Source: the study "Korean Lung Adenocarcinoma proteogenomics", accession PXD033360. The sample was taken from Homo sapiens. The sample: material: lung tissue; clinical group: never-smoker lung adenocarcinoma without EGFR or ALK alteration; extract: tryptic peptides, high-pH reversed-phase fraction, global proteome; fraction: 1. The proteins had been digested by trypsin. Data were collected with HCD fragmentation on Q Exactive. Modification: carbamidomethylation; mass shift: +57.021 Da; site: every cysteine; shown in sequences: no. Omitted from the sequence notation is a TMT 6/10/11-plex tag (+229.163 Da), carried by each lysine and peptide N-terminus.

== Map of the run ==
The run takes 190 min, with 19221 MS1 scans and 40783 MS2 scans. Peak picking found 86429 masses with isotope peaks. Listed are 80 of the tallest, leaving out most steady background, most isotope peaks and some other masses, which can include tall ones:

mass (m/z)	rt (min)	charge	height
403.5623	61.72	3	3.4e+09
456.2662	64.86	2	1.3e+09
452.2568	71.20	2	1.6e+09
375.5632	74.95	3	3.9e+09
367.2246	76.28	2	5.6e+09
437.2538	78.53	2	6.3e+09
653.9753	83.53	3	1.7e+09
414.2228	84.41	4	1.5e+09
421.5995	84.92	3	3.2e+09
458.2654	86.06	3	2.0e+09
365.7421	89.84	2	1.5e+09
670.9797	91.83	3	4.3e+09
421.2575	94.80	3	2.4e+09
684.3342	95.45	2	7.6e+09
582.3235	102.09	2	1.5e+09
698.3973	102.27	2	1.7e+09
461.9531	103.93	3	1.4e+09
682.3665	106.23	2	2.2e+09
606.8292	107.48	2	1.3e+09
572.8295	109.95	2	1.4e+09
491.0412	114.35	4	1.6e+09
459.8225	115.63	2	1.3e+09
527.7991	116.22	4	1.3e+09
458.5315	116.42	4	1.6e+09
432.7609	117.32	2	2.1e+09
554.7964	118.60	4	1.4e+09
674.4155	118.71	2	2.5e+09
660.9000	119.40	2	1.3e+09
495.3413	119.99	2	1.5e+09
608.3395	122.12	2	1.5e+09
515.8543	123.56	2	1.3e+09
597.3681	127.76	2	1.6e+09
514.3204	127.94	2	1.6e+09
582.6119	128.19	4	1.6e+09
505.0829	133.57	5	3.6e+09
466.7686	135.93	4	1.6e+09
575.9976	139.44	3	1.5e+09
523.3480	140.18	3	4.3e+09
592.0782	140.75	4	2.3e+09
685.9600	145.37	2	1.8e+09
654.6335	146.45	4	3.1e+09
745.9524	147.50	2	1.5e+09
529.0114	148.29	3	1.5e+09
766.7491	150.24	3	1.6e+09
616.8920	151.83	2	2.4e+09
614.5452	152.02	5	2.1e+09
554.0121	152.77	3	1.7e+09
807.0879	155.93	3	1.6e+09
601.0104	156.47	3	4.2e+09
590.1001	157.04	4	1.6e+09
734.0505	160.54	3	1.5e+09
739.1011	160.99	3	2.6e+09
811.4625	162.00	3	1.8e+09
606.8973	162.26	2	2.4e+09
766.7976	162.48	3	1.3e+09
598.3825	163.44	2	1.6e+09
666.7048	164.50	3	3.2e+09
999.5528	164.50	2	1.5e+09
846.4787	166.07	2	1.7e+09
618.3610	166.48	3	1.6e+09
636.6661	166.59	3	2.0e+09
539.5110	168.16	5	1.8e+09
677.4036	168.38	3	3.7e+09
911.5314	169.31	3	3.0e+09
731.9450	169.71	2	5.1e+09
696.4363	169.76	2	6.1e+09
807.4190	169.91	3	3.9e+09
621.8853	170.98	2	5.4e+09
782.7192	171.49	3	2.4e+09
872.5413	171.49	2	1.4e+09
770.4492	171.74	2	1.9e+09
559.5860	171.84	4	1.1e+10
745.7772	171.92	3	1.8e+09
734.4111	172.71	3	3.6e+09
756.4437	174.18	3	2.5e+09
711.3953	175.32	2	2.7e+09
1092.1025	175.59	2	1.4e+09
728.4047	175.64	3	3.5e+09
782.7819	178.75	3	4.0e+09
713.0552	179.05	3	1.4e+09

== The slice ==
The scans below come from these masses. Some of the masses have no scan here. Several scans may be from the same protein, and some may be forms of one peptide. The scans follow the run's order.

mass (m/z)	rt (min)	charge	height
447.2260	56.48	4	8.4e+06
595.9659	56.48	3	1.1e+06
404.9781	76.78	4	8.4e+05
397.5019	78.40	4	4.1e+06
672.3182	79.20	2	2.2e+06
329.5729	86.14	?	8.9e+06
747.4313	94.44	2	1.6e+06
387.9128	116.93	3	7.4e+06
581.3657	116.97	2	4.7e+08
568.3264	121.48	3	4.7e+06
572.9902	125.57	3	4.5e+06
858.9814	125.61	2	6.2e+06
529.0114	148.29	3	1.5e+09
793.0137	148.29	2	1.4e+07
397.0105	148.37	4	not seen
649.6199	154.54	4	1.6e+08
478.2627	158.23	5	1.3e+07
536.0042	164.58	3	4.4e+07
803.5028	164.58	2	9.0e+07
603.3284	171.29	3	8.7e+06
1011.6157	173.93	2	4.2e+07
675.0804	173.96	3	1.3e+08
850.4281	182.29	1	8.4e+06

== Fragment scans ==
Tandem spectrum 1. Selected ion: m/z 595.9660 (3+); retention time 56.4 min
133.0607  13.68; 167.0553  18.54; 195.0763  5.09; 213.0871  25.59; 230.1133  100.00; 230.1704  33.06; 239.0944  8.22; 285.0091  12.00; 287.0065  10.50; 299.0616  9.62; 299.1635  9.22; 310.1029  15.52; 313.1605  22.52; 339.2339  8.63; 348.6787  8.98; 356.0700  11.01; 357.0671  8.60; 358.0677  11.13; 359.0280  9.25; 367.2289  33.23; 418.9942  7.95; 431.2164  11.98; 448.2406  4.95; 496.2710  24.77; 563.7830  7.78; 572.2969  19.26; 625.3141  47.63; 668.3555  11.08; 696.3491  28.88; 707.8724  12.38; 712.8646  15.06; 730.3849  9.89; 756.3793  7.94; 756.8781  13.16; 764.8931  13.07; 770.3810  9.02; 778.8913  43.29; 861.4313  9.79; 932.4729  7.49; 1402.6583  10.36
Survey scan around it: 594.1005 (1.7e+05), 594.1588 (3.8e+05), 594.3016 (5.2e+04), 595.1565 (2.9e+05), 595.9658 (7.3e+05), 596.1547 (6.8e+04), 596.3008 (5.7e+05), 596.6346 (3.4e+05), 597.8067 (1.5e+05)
Fragment annotation: 133.0607 y(1) +N, 230.1133 y(2) +P, 367.2289 b(1) +H, 496.2710 b(2) +E, 625.3141 b(3) +E, 313.1605 b(3)++, 696.3491 b(4) +A, 348.6787 b(4)++, 572.2969 b(8)++, 778.8913 b(12)++, 213.0871 y(2)-NH3, 563.7830 b(8)-NH3++, 712.8646 b(11)-H2O++, 770.3810 b(12)-NH3++, 339.2339 a(1), 668.3555 a(4), 448.2406 PGHR internal, 230.1704 intact tag
Proposed peptides:
  HEEAPGHRPTTNPN [0.99]
From: Cysteine and glycine-rich protein 1 (CSRP1, P21291)

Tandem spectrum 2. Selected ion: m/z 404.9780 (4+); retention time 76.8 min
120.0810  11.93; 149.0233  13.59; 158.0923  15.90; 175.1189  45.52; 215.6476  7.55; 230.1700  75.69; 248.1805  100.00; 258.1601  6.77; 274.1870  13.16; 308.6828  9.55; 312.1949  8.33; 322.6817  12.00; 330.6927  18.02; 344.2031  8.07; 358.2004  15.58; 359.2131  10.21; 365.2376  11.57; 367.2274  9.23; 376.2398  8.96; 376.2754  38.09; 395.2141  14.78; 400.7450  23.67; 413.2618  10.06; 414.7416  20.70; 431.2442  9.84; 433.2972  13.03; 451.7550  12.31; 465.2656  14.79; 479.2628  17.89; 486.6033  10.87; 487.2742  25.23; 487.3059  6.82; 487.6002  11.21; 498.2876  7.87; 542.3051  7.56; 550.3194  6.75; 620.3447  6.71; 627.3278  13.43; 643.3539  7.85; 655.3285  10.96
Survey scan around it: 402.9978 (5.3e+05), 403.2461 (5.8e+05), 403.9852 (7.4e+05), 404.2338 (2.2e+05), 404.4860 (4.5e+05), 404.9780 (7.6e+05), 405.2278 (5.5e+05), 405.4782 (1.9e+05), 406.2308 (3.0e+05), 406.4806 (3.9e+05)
Fragment annotation: 175.1189 y(1) +R, 274.1870 y(2) +V, 215.6476 y(3)++ +R, 330.6927 y(5)++ +TE, 395.2141 y(6)++ +E, 451.7550 y(7)++ +L, 487.2742 y(8)++ +A, 359.2131 b(1) +E, 258.1601 b(2)++ +R, 322.6817 b(3)++ +E, 358.2004 b(4)++ +A, 414.7416 b(5)++ +L, 479.2628 b(6)++ +E, 158.0923 y(1)-NH3, 413.2618 y(3)-NH3, 542.3051 y(4)-NH3, 643.3539 y(5)-NH3, 498.2876 b(2)-NH3, 627.3278 b(3)-NH3, 230.1700 intact tag
Proposed peptides:
  EREALETERVR [0.99]
From: Tyrosine--tRNA ligase, mitochondrial (YARS2, Q9Y2Z4)

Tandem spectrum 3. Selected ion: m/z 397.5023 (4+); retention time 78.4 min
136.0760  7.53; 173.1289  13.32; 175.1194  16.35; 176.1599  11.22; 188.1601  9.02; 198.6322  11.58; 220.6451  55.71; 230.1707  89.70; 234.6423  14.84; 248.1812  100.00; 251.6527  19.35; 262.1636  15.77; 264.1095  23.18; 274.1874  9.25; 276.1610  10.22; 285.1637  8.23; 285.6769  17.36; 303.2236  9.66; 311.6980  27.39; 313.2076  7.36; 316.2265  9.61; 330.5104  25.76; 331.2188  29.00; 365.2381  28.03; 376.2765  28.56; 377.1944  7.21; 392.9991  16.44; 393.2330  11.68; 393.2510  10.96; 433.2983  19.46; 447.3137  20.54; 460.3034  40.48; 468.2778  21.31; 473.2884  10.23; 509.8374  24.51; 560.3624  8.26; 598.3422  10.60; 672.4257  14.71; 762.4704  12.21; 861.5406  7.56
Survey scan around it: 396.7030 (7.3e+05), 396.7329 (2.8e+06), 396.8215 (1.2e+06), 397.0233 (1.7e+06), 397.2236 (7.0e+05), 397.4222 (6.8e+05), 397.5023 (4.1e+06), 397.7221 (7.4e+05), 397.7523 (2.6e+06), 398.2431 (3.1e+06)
Fragment annotation: 376.2765 y(1) +K, 509.8374 y(4)++ +REK, 560.3624 y(5)++ +T, 331.2188 b(1) +T, 468.2778 b(2) +H, 234.6423 b(2)++, 285.1637 b(3)++ +T, 276.1610 b(3)-H2O++, 303.2236 a(1), 392.9991 prec-H2O++++, 393.2510 prec-NH3++++, 230.1707 intact tag
Proposed peptides:
  THTREKK [0.40]
From: Transcription factor Sp7 (SP7, Q8TDD2), if the peptide is right

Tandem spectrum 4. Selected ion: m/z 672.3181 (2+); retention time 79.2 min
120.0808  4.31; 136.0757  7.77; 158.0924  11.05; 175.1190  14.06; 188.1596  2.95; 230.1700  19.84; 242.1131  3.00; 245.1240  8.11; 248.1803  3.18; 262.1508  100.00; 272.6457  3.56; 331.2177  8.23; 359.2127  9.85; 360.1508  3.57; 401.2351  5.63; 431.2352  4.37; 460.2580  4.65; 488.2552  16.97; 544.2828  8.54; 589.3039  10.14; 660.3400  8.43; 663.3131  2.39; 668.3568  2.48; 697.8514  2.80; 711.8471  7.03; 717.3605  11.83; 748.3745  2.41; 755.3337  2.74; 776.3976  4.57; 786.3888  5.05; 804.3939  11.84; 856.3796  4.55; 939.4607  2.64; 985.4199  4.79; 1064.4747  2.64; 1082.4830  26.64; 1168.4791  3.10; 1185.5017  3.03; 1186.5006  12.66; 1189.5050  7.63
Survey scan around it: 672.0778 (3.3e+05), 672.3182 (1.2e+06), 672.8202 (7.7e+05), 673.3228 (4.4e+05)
Fragment annotation: 175.1190 y(1) +R, 262.1508 y(2) +S, 755.3337 y(7), 856.3796 y(8) +T, 985.4199 y(9) +E, 359.2127 b(1) +E, 488.2552 b(2) +E, 589.3039 b(3) +T, 660.3400 b(4) +A, 717.3605 b(5) +G, 804.3939 b(6) +S, 1082.4830 b(8) +YD, 158.0924 y(1)-NH3, 245.1240 y(2)-NH3, 360.1508 y(3)-NH3, 786.3888 b(6)-H2O, 1064.4747 b(8)-H2O, 331.2177 a(1), 460.2580 a(2), 776.3976 a(6), 663.3131 prec-H2O++, 136.0757 immonium Y, 230.1700 intact tag
Proposed peptides:
  EETAGSYDSR [0.99]
From: Protein diaphanous homolog 1 (DIAPH1, O60610)

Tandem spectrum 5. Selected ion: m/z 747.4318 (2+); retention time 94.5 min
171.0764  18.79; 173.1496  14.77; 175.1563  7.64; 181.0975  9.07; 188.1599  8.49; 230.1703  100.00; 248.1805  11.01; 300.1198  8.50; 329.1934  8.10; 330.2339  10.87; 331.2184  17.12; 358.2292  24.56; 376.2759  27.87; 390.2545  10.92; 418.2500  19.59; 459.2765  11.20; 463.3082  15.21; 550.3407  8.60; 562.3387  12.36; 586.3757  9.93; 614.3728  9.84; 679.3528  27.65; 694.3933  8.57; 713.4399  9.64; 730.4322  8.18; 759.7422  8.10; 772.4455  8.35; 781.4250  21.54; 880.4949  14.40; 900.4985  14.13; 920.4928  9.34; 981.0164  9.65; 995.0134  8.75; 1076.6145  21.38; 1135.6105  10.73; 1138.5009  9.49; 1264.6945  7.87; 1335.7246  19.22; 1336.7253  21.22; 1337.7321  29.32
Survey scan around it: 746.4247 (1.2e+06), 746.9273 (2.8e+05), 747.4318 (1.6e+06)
Fragment annotation: 376.2759 y(1) +K, 463.3082 y(2) +S, 550.3407 y(3) +S, 694.3933 y(5) +GS, 781.4250 y(6) +S, 880.4949 y(7) +V, 1076.6145 y(9) +PV, 331.2184 b(1) +T, 418.2500 b(2) +S, 614.3728 b(4) +PV, 713.4399 b(5) +V, 390.2545 a(2), 586.3757 a(4), 230.1703 intact tag
Proposed peptides:
  TSPVVSGSSSK [0.99]
From: Centrosomal protein of 170 kDa (CEP170, Q5SW79)

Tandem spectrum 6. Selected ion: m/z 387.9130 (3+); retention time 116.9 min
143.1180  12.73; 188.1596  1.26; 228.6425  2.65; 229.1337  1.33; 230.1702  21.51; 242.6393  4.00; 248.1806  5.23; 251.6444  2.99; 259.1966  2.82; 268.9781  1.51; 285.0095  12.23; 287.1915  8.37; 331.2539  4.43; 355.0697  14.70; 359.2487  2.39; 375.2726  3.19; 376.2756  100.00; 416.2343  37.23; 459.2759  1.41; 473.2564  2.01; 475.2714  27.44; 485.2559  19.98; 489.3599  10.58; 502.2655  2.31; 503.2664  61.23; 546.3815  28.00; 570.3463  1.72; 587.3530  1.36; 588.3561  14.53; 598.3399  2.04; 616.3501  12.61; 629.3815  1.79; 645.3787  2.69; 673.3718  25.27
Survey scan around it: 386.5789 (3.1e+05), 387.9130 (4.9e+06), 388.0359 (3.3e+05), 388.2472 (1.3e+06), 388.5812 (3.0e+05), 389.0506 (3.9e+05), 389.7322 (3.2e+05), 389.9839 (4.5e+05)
Fragment annotation: 376.2756 y(1) +K, 489.3599 y(2) +I, 546.3815 y(3) +G, 287.1915 b(1) +G, 416.2343 b(2) +E, 503.2664 b(3) +S, 616.3501 b(4) +L, 673.3718 b(5) +G, 359.2487 y(1)-NH3, 485.2559 b(3)-H2O, 598.3399 b(4)-H2O, 259.1966 a(1), 475.2714 a(3), 588.3561 a(4), 645.3787 a(5), 230.1702 intact tag
Proposed peptides:
  GESLGIK [0.98]
From: Cysteine and glycine-rich protein 1 (CSRP1, P21291)

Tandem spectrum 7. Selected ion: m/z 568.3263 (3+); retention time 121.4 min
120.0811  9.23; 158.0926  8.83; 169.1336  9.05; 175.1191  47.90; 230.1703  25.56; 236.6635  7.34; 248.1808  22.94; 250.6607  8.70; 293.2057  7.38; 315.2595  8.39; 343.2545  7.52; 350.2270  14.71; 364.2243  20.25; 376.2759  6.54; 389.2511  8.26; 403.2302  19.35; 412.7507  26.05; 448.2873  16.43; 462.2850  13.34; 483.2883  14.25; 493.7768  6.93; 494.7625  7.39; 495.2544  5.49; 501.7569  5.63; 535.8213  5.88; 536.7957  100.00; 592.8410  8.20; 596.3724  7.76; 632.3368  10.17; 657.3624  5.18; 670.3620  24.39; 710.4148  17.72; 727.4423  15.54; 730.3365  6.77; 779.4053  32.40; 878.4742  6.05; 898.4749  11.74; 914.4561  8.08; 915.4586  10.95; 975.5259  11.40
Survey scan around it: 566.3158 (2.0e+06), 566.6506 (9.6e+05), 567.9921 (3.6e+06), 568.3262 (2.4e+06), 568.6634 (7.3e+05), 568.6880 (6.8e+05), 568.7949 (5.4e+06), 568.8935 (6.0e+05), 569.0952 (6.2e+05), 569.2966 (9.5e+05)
Fragment annotation: 175.1191 y(1) +R, 389.2511 y(3) +TL, 632.3368 y(5) +NE, 779.4053 y(6) +F, 878.4742 y(7) +V, 975.5259 y(8) +P, 250.6607 b(2)++ +RN, 727.4423 b(4) +LN, 364.2243 b(4)++, 412.7507 b(5)++ +P, 462.2850 b(6)++ +V, 535.8213 b(7)++ +F, 592.8410 b(8)++ +N, 657.3624 b(9)++ +E, 158.0926 y(1)-NH3, 483.2883 b(2)-NH3, 596.3724 b(3)-NH3, 710.4148 b(4)-NH3, 120.0811 immonium F, 230.1703 intact tag
Proposed peptides:
  RNLNPVFNETLR with an M+1 precursor [0.99]
From: Synaptotagmin-like protein 1 (SYTL1, Q8IYJ3)

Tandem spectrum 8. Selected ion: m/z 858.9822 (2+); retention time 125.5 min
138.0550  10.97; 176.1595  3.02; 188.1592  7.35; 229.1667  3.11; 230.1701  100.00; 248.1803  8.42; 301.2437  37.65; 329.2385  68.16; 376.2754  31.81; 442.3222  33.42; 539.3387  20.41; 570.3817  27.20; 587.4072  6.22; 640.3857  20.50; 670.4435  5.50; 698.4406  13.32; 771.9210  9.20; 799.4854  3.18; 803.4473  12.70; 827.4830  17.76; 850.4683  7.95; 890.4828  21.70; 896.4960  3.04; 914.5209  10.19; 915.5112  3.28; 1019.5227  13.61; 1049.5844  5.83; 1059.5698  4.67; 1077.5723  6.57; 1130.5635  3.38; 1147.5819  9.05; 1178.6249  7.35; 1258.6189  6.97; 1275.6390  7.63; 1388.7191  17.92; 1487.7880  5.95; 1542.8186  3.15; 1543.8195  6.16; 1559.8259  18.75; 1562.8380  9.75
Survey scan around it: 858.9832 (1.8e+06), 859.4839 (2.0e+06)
Fragment annotation: 376.2754 y(1) +K, 539.3387 y(2) +Y, 640.3857 y(3) +T, 803.4473 y(4) +Y, 890.4828 y(5) +S, 1019.5227 y(6) +E, 1147.5819 y(7) +Q, 1275.6390 y(8) +Q, 1388.7191 y(9) +I, 329.2385 b(1) +V, 442.3222 b(2) +I, 570.3817 b(3) +Q, 698.4406 b(4) +Q, 827.4830 b(5) +E, 914.5209 b(6) +S, 1077.5723 b(7) +Y, 1178.6249 b(8) +T, 1130.5635 y(7)-NH3, 1258.6189 y(8)-NH3, 896.4960 b(6)-H2O, 1059.5698 b(7)-H2O, 301.2437 a(1), 670.4435 a(4), 799.4854 a(5), 1049.5844 a(7), 850.4683 prec-NH3++, 230.1701 intact tag
Proposed peptides:
  VIQQESYTYK [0.99]
From: Eukaryotic translation initiation factor 3 subunit E (EIF3E, P60228)

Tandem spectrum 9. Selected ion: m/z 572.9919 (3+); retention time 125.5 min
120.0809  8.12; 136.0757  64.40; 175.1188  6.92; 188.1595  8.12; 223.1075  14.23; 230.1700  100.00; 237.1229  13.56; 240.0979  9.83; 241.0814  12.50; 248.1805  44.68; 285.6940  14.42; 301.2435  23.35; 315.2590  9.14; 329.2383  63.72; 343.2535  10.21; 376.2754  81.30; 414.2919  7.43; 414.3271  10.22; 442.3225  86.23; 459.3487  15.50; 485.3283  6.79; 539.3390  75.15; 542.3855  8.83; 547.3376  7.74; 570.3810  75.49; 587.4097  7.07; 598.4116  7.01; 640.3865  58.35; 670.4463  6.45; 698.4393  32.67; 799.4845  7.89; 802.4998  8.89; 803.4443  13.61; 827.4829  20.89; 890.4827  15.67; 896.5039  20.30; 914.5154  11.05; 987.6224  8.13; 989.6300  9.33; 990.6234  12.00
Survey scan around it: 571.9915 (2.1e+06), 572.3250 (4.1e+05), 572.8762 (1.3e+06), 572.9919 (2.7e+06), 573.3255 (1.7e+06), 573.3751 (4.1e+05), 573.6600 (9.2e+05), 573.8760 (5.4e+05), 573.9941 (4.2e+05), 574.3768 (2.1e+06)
Same neutral mass as scan 8, in a different charge state and at about the same time. Recurring here: scan 8's b(4), b(5), b(6), y(1), y(2), y(3), y(4) and y(5).
Fragment annotation: 376.2754 y(1) +K, 539.3390 y(2) +Y, 640.3865 y(3) +T, 803.4443 y(4) +Y, 890.4827 y(5) +S, 329.2383 b(1) +V, 442.3225 b(2) +I, 570.3810 b(3) +Q, 698.4393 b(4) +Q, 827.4829 b(5) +E, 914.5154 b(6) +S, 896.5039 b(6)-H2O, 301.2435 a(1), 414.3271 a(2), 542.3855 a(3), 670.4463 a(4), 799.4845 a(5), 136.0757 immonium Y, 230.1700 intact tag
Proposed peptides:
  VIQQESYTYK [0.99]
From: Eukaryotic translation initiation factor 3 subunit E (EIF3E, P60228)

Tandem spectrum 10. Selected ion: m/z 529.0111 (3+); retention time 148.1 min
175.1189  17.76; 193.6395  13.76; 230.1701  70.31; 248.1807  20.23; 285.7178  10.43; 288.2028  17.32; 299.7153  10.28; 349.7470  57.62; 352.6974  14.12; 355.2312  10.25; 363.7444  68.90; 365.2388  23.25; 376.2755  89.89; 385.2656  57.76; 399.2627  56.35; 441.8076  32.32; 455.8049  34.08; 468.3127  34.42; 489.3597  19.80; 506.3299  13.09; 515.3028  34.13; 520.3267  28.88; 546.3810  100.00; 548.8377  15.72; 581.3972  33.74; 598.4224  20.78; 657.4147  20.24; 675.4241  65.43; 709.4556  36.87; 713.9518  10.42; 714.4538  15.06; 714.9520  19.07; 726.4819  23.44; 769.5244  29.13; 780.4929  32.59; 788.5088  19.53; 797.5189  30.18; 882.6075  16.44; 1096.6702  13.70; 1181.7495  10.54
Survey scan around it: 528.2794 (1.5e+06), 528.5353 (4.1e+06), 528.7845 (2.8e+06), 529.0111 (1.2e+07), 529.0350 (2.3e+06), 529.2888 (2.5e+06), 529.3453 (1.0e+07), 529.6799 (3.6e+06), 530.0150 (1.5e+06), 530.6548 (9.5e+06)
Fragment annotation: 376.2755 y(1) +K, 489.3597 y(2) +L, 546.3810 y(3) +G, 675.4241 y(4) +E, 788.5088 y(5) +L, 193.6395 b(1)++ +R, 598.4224 b(3) +VL, 299.7153 b(3)++, 726.4819 b(4) +Q, 363.7444 b(4)++, 797.5189 b(5) +A, 399.2627 b(5)++, 455.8049 b(6)++ +L, 520.3267 b(7)++ +E, 1096.6702 b(8) +G, 548.8377 b(8)++, 657.4147 y(4)-H2O, 1181.7495 y(9)-H2O, 468.3127 b(2)-NH3, 581.3972 b(3)-NH3, 709.4556 b(4)-NH3, 355.2312 b(4)-NH3++, 780.4929 b(5)-NH3, 769.5244 a(5), 230.1701 intact tag
Proposed peptides:
  RVLQALEGLK [0.99]
From: Small ribosomal subunit protein eS19 (RPS19, P39019)

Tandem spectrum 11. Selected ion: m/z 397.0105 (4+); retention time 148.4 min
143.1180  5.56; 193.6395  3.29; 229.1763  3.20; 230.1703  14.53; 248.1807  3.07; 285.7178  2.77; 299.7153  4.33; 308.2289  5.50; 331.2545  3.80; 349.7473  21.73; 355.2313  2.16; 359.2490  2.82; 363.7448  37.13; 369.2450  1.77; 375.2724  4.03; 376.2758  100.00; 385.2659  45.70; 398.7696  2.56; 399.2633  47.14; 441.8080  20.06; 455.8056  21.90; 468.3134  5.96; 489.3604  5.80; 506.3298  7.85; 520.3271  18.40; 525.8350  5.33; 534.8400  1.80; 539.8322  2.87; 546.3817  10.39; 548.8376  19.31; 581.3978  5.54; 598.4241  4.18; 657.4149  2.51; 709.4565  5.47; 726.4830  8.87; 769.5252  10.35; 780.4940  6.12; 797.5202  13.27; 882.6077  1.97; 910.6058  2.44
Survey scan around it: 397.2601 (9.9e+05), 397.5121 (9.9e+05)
The same neutral mass as scan 10, in a different charge state and at about the same time. Shared peaks include scan 10's b(5), b(5)++, b(6)++, b(7)++, b(8)++, y(1), y(2) and y(3).
Fragment annotation: 376.2758 y(1) +K, 489.3604 y(2) +L, 546.3817 y(3) +G, 193.6395 b(1)++ +R, 598.4241 b(3) +VL, 299.7153 b(3)++, 726.4830 b(4) +Q, 363.7448 b(4)++, 797.5202 b(5) +A, 399.2633 b(5)++, 910.6058 b(6) +L, 455.8056 b(6)++, 520.3271 b(7)++ +E, 548.8376 b(8)++ +G, 359.2490 y(1)-NH3, 657.4149 y(4)-H2O, 468.3134 b(2)-NH3, 581.3978 b(3)-NH3, 709.4565 b(4)-NH3, 355.2313 b(4)-NH3++, 780.4940 b(5)-NH3, 539.8322 b(8)-H2O++, 769.5252 a(5), 882.6077 a(6), 230.1703 intact tag
Proposed peptides:
  RVLQALEGLK [0.99]
From: Small ribosomal subunit protein eS19 (RPS19, P39019)

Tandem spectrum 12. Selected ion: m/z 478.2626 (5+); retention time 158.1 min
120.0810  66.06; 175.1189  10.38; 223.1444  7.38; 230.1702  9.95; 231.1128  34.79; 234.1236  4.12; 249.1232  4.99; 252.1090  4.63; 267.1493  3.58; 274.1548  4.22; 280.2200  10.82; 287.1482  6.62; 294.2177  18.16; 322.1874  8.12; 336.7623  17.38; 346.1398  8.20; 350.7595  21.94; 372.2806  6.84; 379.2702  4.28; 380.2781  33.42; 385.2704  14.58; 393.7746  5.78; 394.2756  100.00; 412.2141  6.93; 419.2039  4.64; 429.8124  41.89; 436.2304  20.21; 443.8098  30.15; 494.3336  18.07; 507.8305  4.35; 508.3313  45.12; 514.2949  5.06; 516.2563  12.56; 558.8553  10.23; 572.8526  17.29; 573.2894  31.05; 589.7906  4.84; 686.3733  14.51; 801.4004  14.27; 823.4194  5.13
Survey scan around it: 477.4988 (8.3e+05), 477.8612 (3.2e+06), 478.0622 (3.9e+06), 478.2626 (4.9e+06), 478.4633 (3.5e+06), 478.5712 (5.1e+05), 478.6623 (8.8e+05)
Fragment annotation: 175.1189 y(1) +R, 322.1874 y(2) +F, 436.2304 y(3) +N, 573.2894 y(4) +H, 287.1482 y(4)++, 686.3733 y(5) +L, 801.4004 y(6) +D, 294.2177 b(1)++ +K, 350.7595 b(2)++ +L, 394.2756 b(3)++ +S, 443.8098 b(4)++ +V, 508.3313 b(5)++ +E, 572.8526 b(6)++ +E, 419.2039 y(3)-NH3, 385.2704 b(3)-H2O++, 252.1090 HN internal, 120.0810 immonium F, 230.1702 intact tag
Proposed peptides:
  KLSVEEFFM[Oxidation]DLHNFR with an M+1 precursor [0.90]
From: Protein diaphanous homolog 1 (DIAPH1, O60610)

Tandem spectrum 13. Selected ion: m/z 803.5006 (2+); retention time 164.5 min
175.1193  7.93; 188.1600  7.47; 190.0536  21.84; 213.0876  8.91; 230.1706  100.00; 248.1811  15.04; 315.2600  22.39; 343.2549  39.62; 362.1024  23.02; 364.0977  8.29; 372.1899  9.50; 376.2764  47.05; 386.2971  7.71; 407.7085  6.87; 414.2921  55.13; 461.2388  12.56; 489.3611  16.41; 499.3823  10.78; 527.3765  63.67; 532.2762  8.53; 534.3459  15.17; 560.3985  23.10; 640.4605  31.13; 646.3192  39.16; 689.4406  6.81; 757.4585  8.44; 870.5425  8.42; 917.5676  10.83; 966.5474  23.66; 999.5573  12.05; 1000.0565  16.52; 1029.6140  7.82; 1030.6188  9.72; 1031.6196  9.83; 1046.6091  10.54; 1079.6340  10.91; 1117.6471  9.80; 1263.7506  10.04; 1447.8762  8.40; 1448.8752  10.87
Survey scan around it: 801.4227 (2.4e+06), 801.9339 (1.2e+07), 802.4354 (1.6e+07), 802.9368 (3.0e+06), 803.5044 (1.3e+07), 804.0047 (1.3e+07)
Fragment annotation: 376.2764 y(1) +K, 489.3611 y(2) +L, 560.3985 y(3) +A, 689.4406 y(4) +E, 966.5474 y(6) +YN, 1079.6340 y(7) +I, 1263.7506 y(9) +AL, 343.2549 b(1) +L, 414.2921 b(2) +A, 527.3765 b(3) +L, 640.4605 b(4) +I, 917.5676 b(6) +YN, 1046.6091 b(7) +E, 1117.6471 b(8) +A, 315.2600 a(1), 386.2971 a(2), 499.3823 a(3), 230.1706 intact tag
Proposed peptides:
  LALIYNEALK [0.99]
From: Protein S100-A6 (S100A6, P06703)

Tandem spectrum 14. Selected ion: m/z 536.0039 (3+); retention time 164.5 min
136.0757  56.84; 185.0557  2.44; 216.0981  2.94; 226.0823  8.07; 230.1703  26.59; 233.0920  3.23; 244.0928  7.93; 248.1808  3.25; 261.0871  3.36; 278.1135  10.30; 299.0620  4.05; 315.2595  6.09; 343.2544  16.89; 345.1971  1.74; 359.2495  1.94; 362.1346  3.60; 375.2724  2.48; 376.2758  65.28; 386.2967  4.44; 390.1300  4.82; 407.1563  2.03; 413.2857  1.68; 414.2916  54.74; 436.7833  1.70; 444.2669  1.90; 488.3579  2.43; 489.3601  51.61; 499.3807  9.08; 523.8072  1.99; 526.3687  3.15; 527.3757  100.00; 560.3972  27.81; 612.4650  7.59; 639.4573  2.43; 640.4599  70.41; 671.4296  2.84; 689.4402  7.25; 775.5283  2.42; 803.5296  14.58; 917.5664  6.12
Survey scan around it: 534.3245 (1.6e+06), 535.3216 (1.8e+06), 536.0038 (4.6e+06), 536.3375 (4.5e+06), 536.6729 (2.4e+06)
Same neutral mass as scan 13, in a different charge state and at about the same time. The peaks in common include scan 13's b(2), b(3), b(4), b(6), y(1), y(2), y(3) and y(4).
Fragment annotation: 376.2758 y(1) +K, 489.3601 y(2) +L, 560.3972 y(3) +A, 689.4402 y(4) +E, 343.2544 b(1) +L, 414.2916 b(2) +A, 527.3757 b(3) +L, 640.4599 b(4) +I, 803.5296 b(5) +Y, 917.5664 b(6) +N, 359.2495 y(1)-NH3, 671.4296 y(4)-H2O, 315.2595 a(1), 386.2967 a(2), 499.3807 a(3), 612.4650 a(4), 775.5283 a(5), 216.0981 NE-CO internal, 226.0823 NE-H2O internal, 244.0928 NE internal, 278.1135 YN internal, 407.1563 YNE internal, 136.0757 immonium Y, 230.1703 intact tag
Proposed peptides:
  LALIYNEALK [0.99]
From: Protein S100-A6 (S100A6, P06703)

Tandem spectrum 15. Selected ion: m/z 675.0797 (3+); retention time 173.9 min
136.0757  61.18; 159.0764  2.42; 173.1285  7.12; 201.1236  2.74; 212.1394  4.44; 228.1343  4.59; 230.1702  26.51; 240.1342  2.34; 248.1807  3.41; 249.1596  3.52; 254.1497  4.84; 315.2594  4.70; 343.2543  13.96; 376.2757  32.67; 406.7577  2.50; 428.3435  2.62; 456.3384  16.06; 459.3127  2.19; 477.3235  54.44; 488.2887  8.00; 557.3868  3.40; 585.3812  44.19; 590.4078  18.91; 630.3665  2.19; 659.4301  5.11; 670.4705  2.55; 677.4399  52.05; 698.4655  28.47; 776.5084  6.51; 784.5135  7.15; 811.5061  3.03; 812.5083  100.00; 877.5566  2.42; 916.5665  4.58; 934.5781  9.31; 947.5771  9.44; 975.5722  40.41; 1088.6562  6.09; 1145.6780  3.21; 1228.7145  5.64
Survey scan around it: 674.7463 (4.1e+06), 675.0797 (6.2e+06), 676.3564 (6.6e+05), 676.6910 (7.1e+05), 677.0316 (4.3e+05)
Fragment annotation: 376.2757 y(1) +K, 477.3235 y(2) +T, 590.4078 y(3) +L, 677.4399 y(4) +S, 776.5084 y(5) +V, 877.5566 y(6) +T, 934.5781 y(7) +G, 343.2543 b(1) +L, 456.3384 b(2) +I, 585.3812 b(3) +E, 698.4655 b(4) +L, 812.5083 b(5) +N, 975.5722 b(6) +Y, 1088.6562 b(7) +L, 1145.6780 b(8) +G, 459.3127 y(2)-H2O, 659.4301 y(4)-H2O, 916.5665 y(7)-H2O, 1228.7145 b(9)-H2O, 315.2594 a(1), 428.3435 a(2), 557.3868 a(3), 670.4705 a(4), 784.5135 a(5), 947.5771 a(6), 159.0764 GT internal, 173.1285 TV-CO internal, 201.1236 TV internal, 228.1343 LN internal, 136.0757 immonium Y, 230.1702 intact tag
Proposed peptides:
  LIELNYLGTVSLTK with an M+1 precursor [0.99]
From: Dehydrogenase/reductase SDR family member 7 (DHRS7, Q9Y394)

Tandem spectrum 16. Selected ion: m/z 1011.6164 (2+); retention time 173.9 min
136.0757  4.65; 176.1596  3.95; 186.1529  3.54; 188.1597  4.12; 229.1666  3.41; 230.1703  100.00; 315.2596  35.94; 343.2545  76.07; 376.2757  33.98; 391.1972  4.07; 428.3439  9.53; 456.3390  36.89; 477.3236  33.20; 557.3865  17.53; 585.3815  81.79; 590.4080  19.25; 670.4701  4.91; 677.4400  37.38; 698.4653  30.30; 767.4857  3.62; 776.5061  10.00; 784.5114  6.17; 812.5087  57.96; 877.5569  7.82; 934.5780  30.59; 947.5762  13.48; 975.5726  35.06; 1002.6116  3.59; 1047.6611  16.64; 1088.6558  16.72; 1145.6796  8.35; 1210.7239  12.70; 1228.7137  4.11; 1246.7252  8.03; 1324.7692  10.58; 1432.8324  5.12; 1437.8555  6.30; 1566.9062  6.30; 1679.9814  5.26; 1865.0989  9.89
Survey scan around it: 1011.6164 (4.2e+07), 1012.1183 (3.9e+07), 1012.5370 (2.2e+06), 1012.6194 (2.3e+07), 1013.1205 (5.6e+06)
Fragment annotation: 376.2757 y(1) +K, 477.3236 y(2) +T, 590.4080 y(3) +L, 677.4400 y(4) +S, 776.5061 y(5) +V, 877.5569 y(6) +T, 934.5780 y(7) +G, 1047.6611 y(8) +L, 1210.7239 y(9) +Y, 1324.7692 y(10) +N, 1437.8555 y(11) +L, 1566.9062 y(12) +E, 1679.9814 y(13) +I, 343.2545 b(1) +L, 456.3390 b(2) +I, 585.3815 b(3) +E, 698.4653 b(4) +L, 812.5087 b(5) +N, 975.5726 b(6) +Y, 1088.6558 b(7) +L, 1145.6796 b(8) +G, 1246.7252 b(9) +T, 1432.8324 b(11) +VS, 1228.7137 b(9)-H2O, 315.2596 a(1), 428.3439 a(2), 557.3865 a(3), 670.4701 a(4), 784.5114 a(5), 947.5762 a(6), 1002.6116 prec-H2O++, 391.1972 LNY internal, 136.0757 immonium Y, 230.1703 intact tag
Proposed peptides:
  LIELNYLGTVSLTK [0.99]
From: Dehydrogenase/reductase SDR family member 7 (DHRS7, Q9Y394)

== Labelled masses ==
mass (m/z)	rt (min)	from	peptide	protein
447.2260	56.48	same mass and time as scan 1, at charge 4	HEEAPGHRPTTNPN	CSRP1
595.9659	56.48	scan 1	HEEAPGHRPTTNPN	CSRP1
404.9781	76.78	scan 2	EREALETERVR	YARS2
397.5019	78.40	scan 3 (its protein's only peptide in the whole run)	THTREKK (only a guess)	SP7, if the peptide is right (rests on one peptide)
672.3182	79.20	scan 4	EETAGSYDSR	DIAPH1
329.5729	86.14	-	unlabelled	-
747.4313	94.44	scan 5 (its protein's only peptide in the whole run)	TSPVVSGSSSK	CEP170 (rests on one peptide)
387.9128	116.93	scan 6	GESLGIK	CSRP1
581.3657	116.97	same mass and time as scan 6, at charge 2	GESLGIK	CSRP1
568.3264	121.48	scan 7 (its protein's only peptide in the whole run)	RNLNPVFNETLR with an M+1 precursor	SYTL1 (rests on one peptide)
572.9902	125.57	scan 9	VIQQESYTYK	EIF3E
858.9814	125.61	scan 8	VIQQESYTYK	EIF3E
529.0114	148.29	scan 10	RVLQALEGLK	RPS19
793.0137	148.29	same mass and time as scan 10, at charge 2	RVLQALEGLK	RPS19
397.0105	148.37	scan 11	RVLQALEGLK	RPS19
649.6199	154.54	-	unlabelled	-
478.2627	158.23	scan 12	KLSVEEFFM[Oxidation]DLHNFR with an M+1 precursor	DIAPH1
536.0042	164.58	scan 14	LALIYNEALK	S100A6
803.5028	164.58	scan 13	LALIYNEALK	S100A6
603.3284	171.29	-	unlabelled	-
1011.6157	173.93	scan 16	LIELNYLGTVSLTK	DHRS7
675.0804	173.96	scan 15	LIELNYLGTVSLTK with an M+1 precursor	DHRS7
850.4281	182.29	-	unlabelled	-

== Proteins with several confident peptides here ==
- Scans 1 and 6: 2 peptides of Cysteine and glycine-rich protein 1 (CSRP1, P21291). These scans cover residues 85-105 of its 193 residues.
- Scans 4 and 12: 2 peptides of Protein diaphanous homolog 1 (DIAPH1, O60610). These scans cover residues 203-212 and 1128-1142 of its 1272 residues.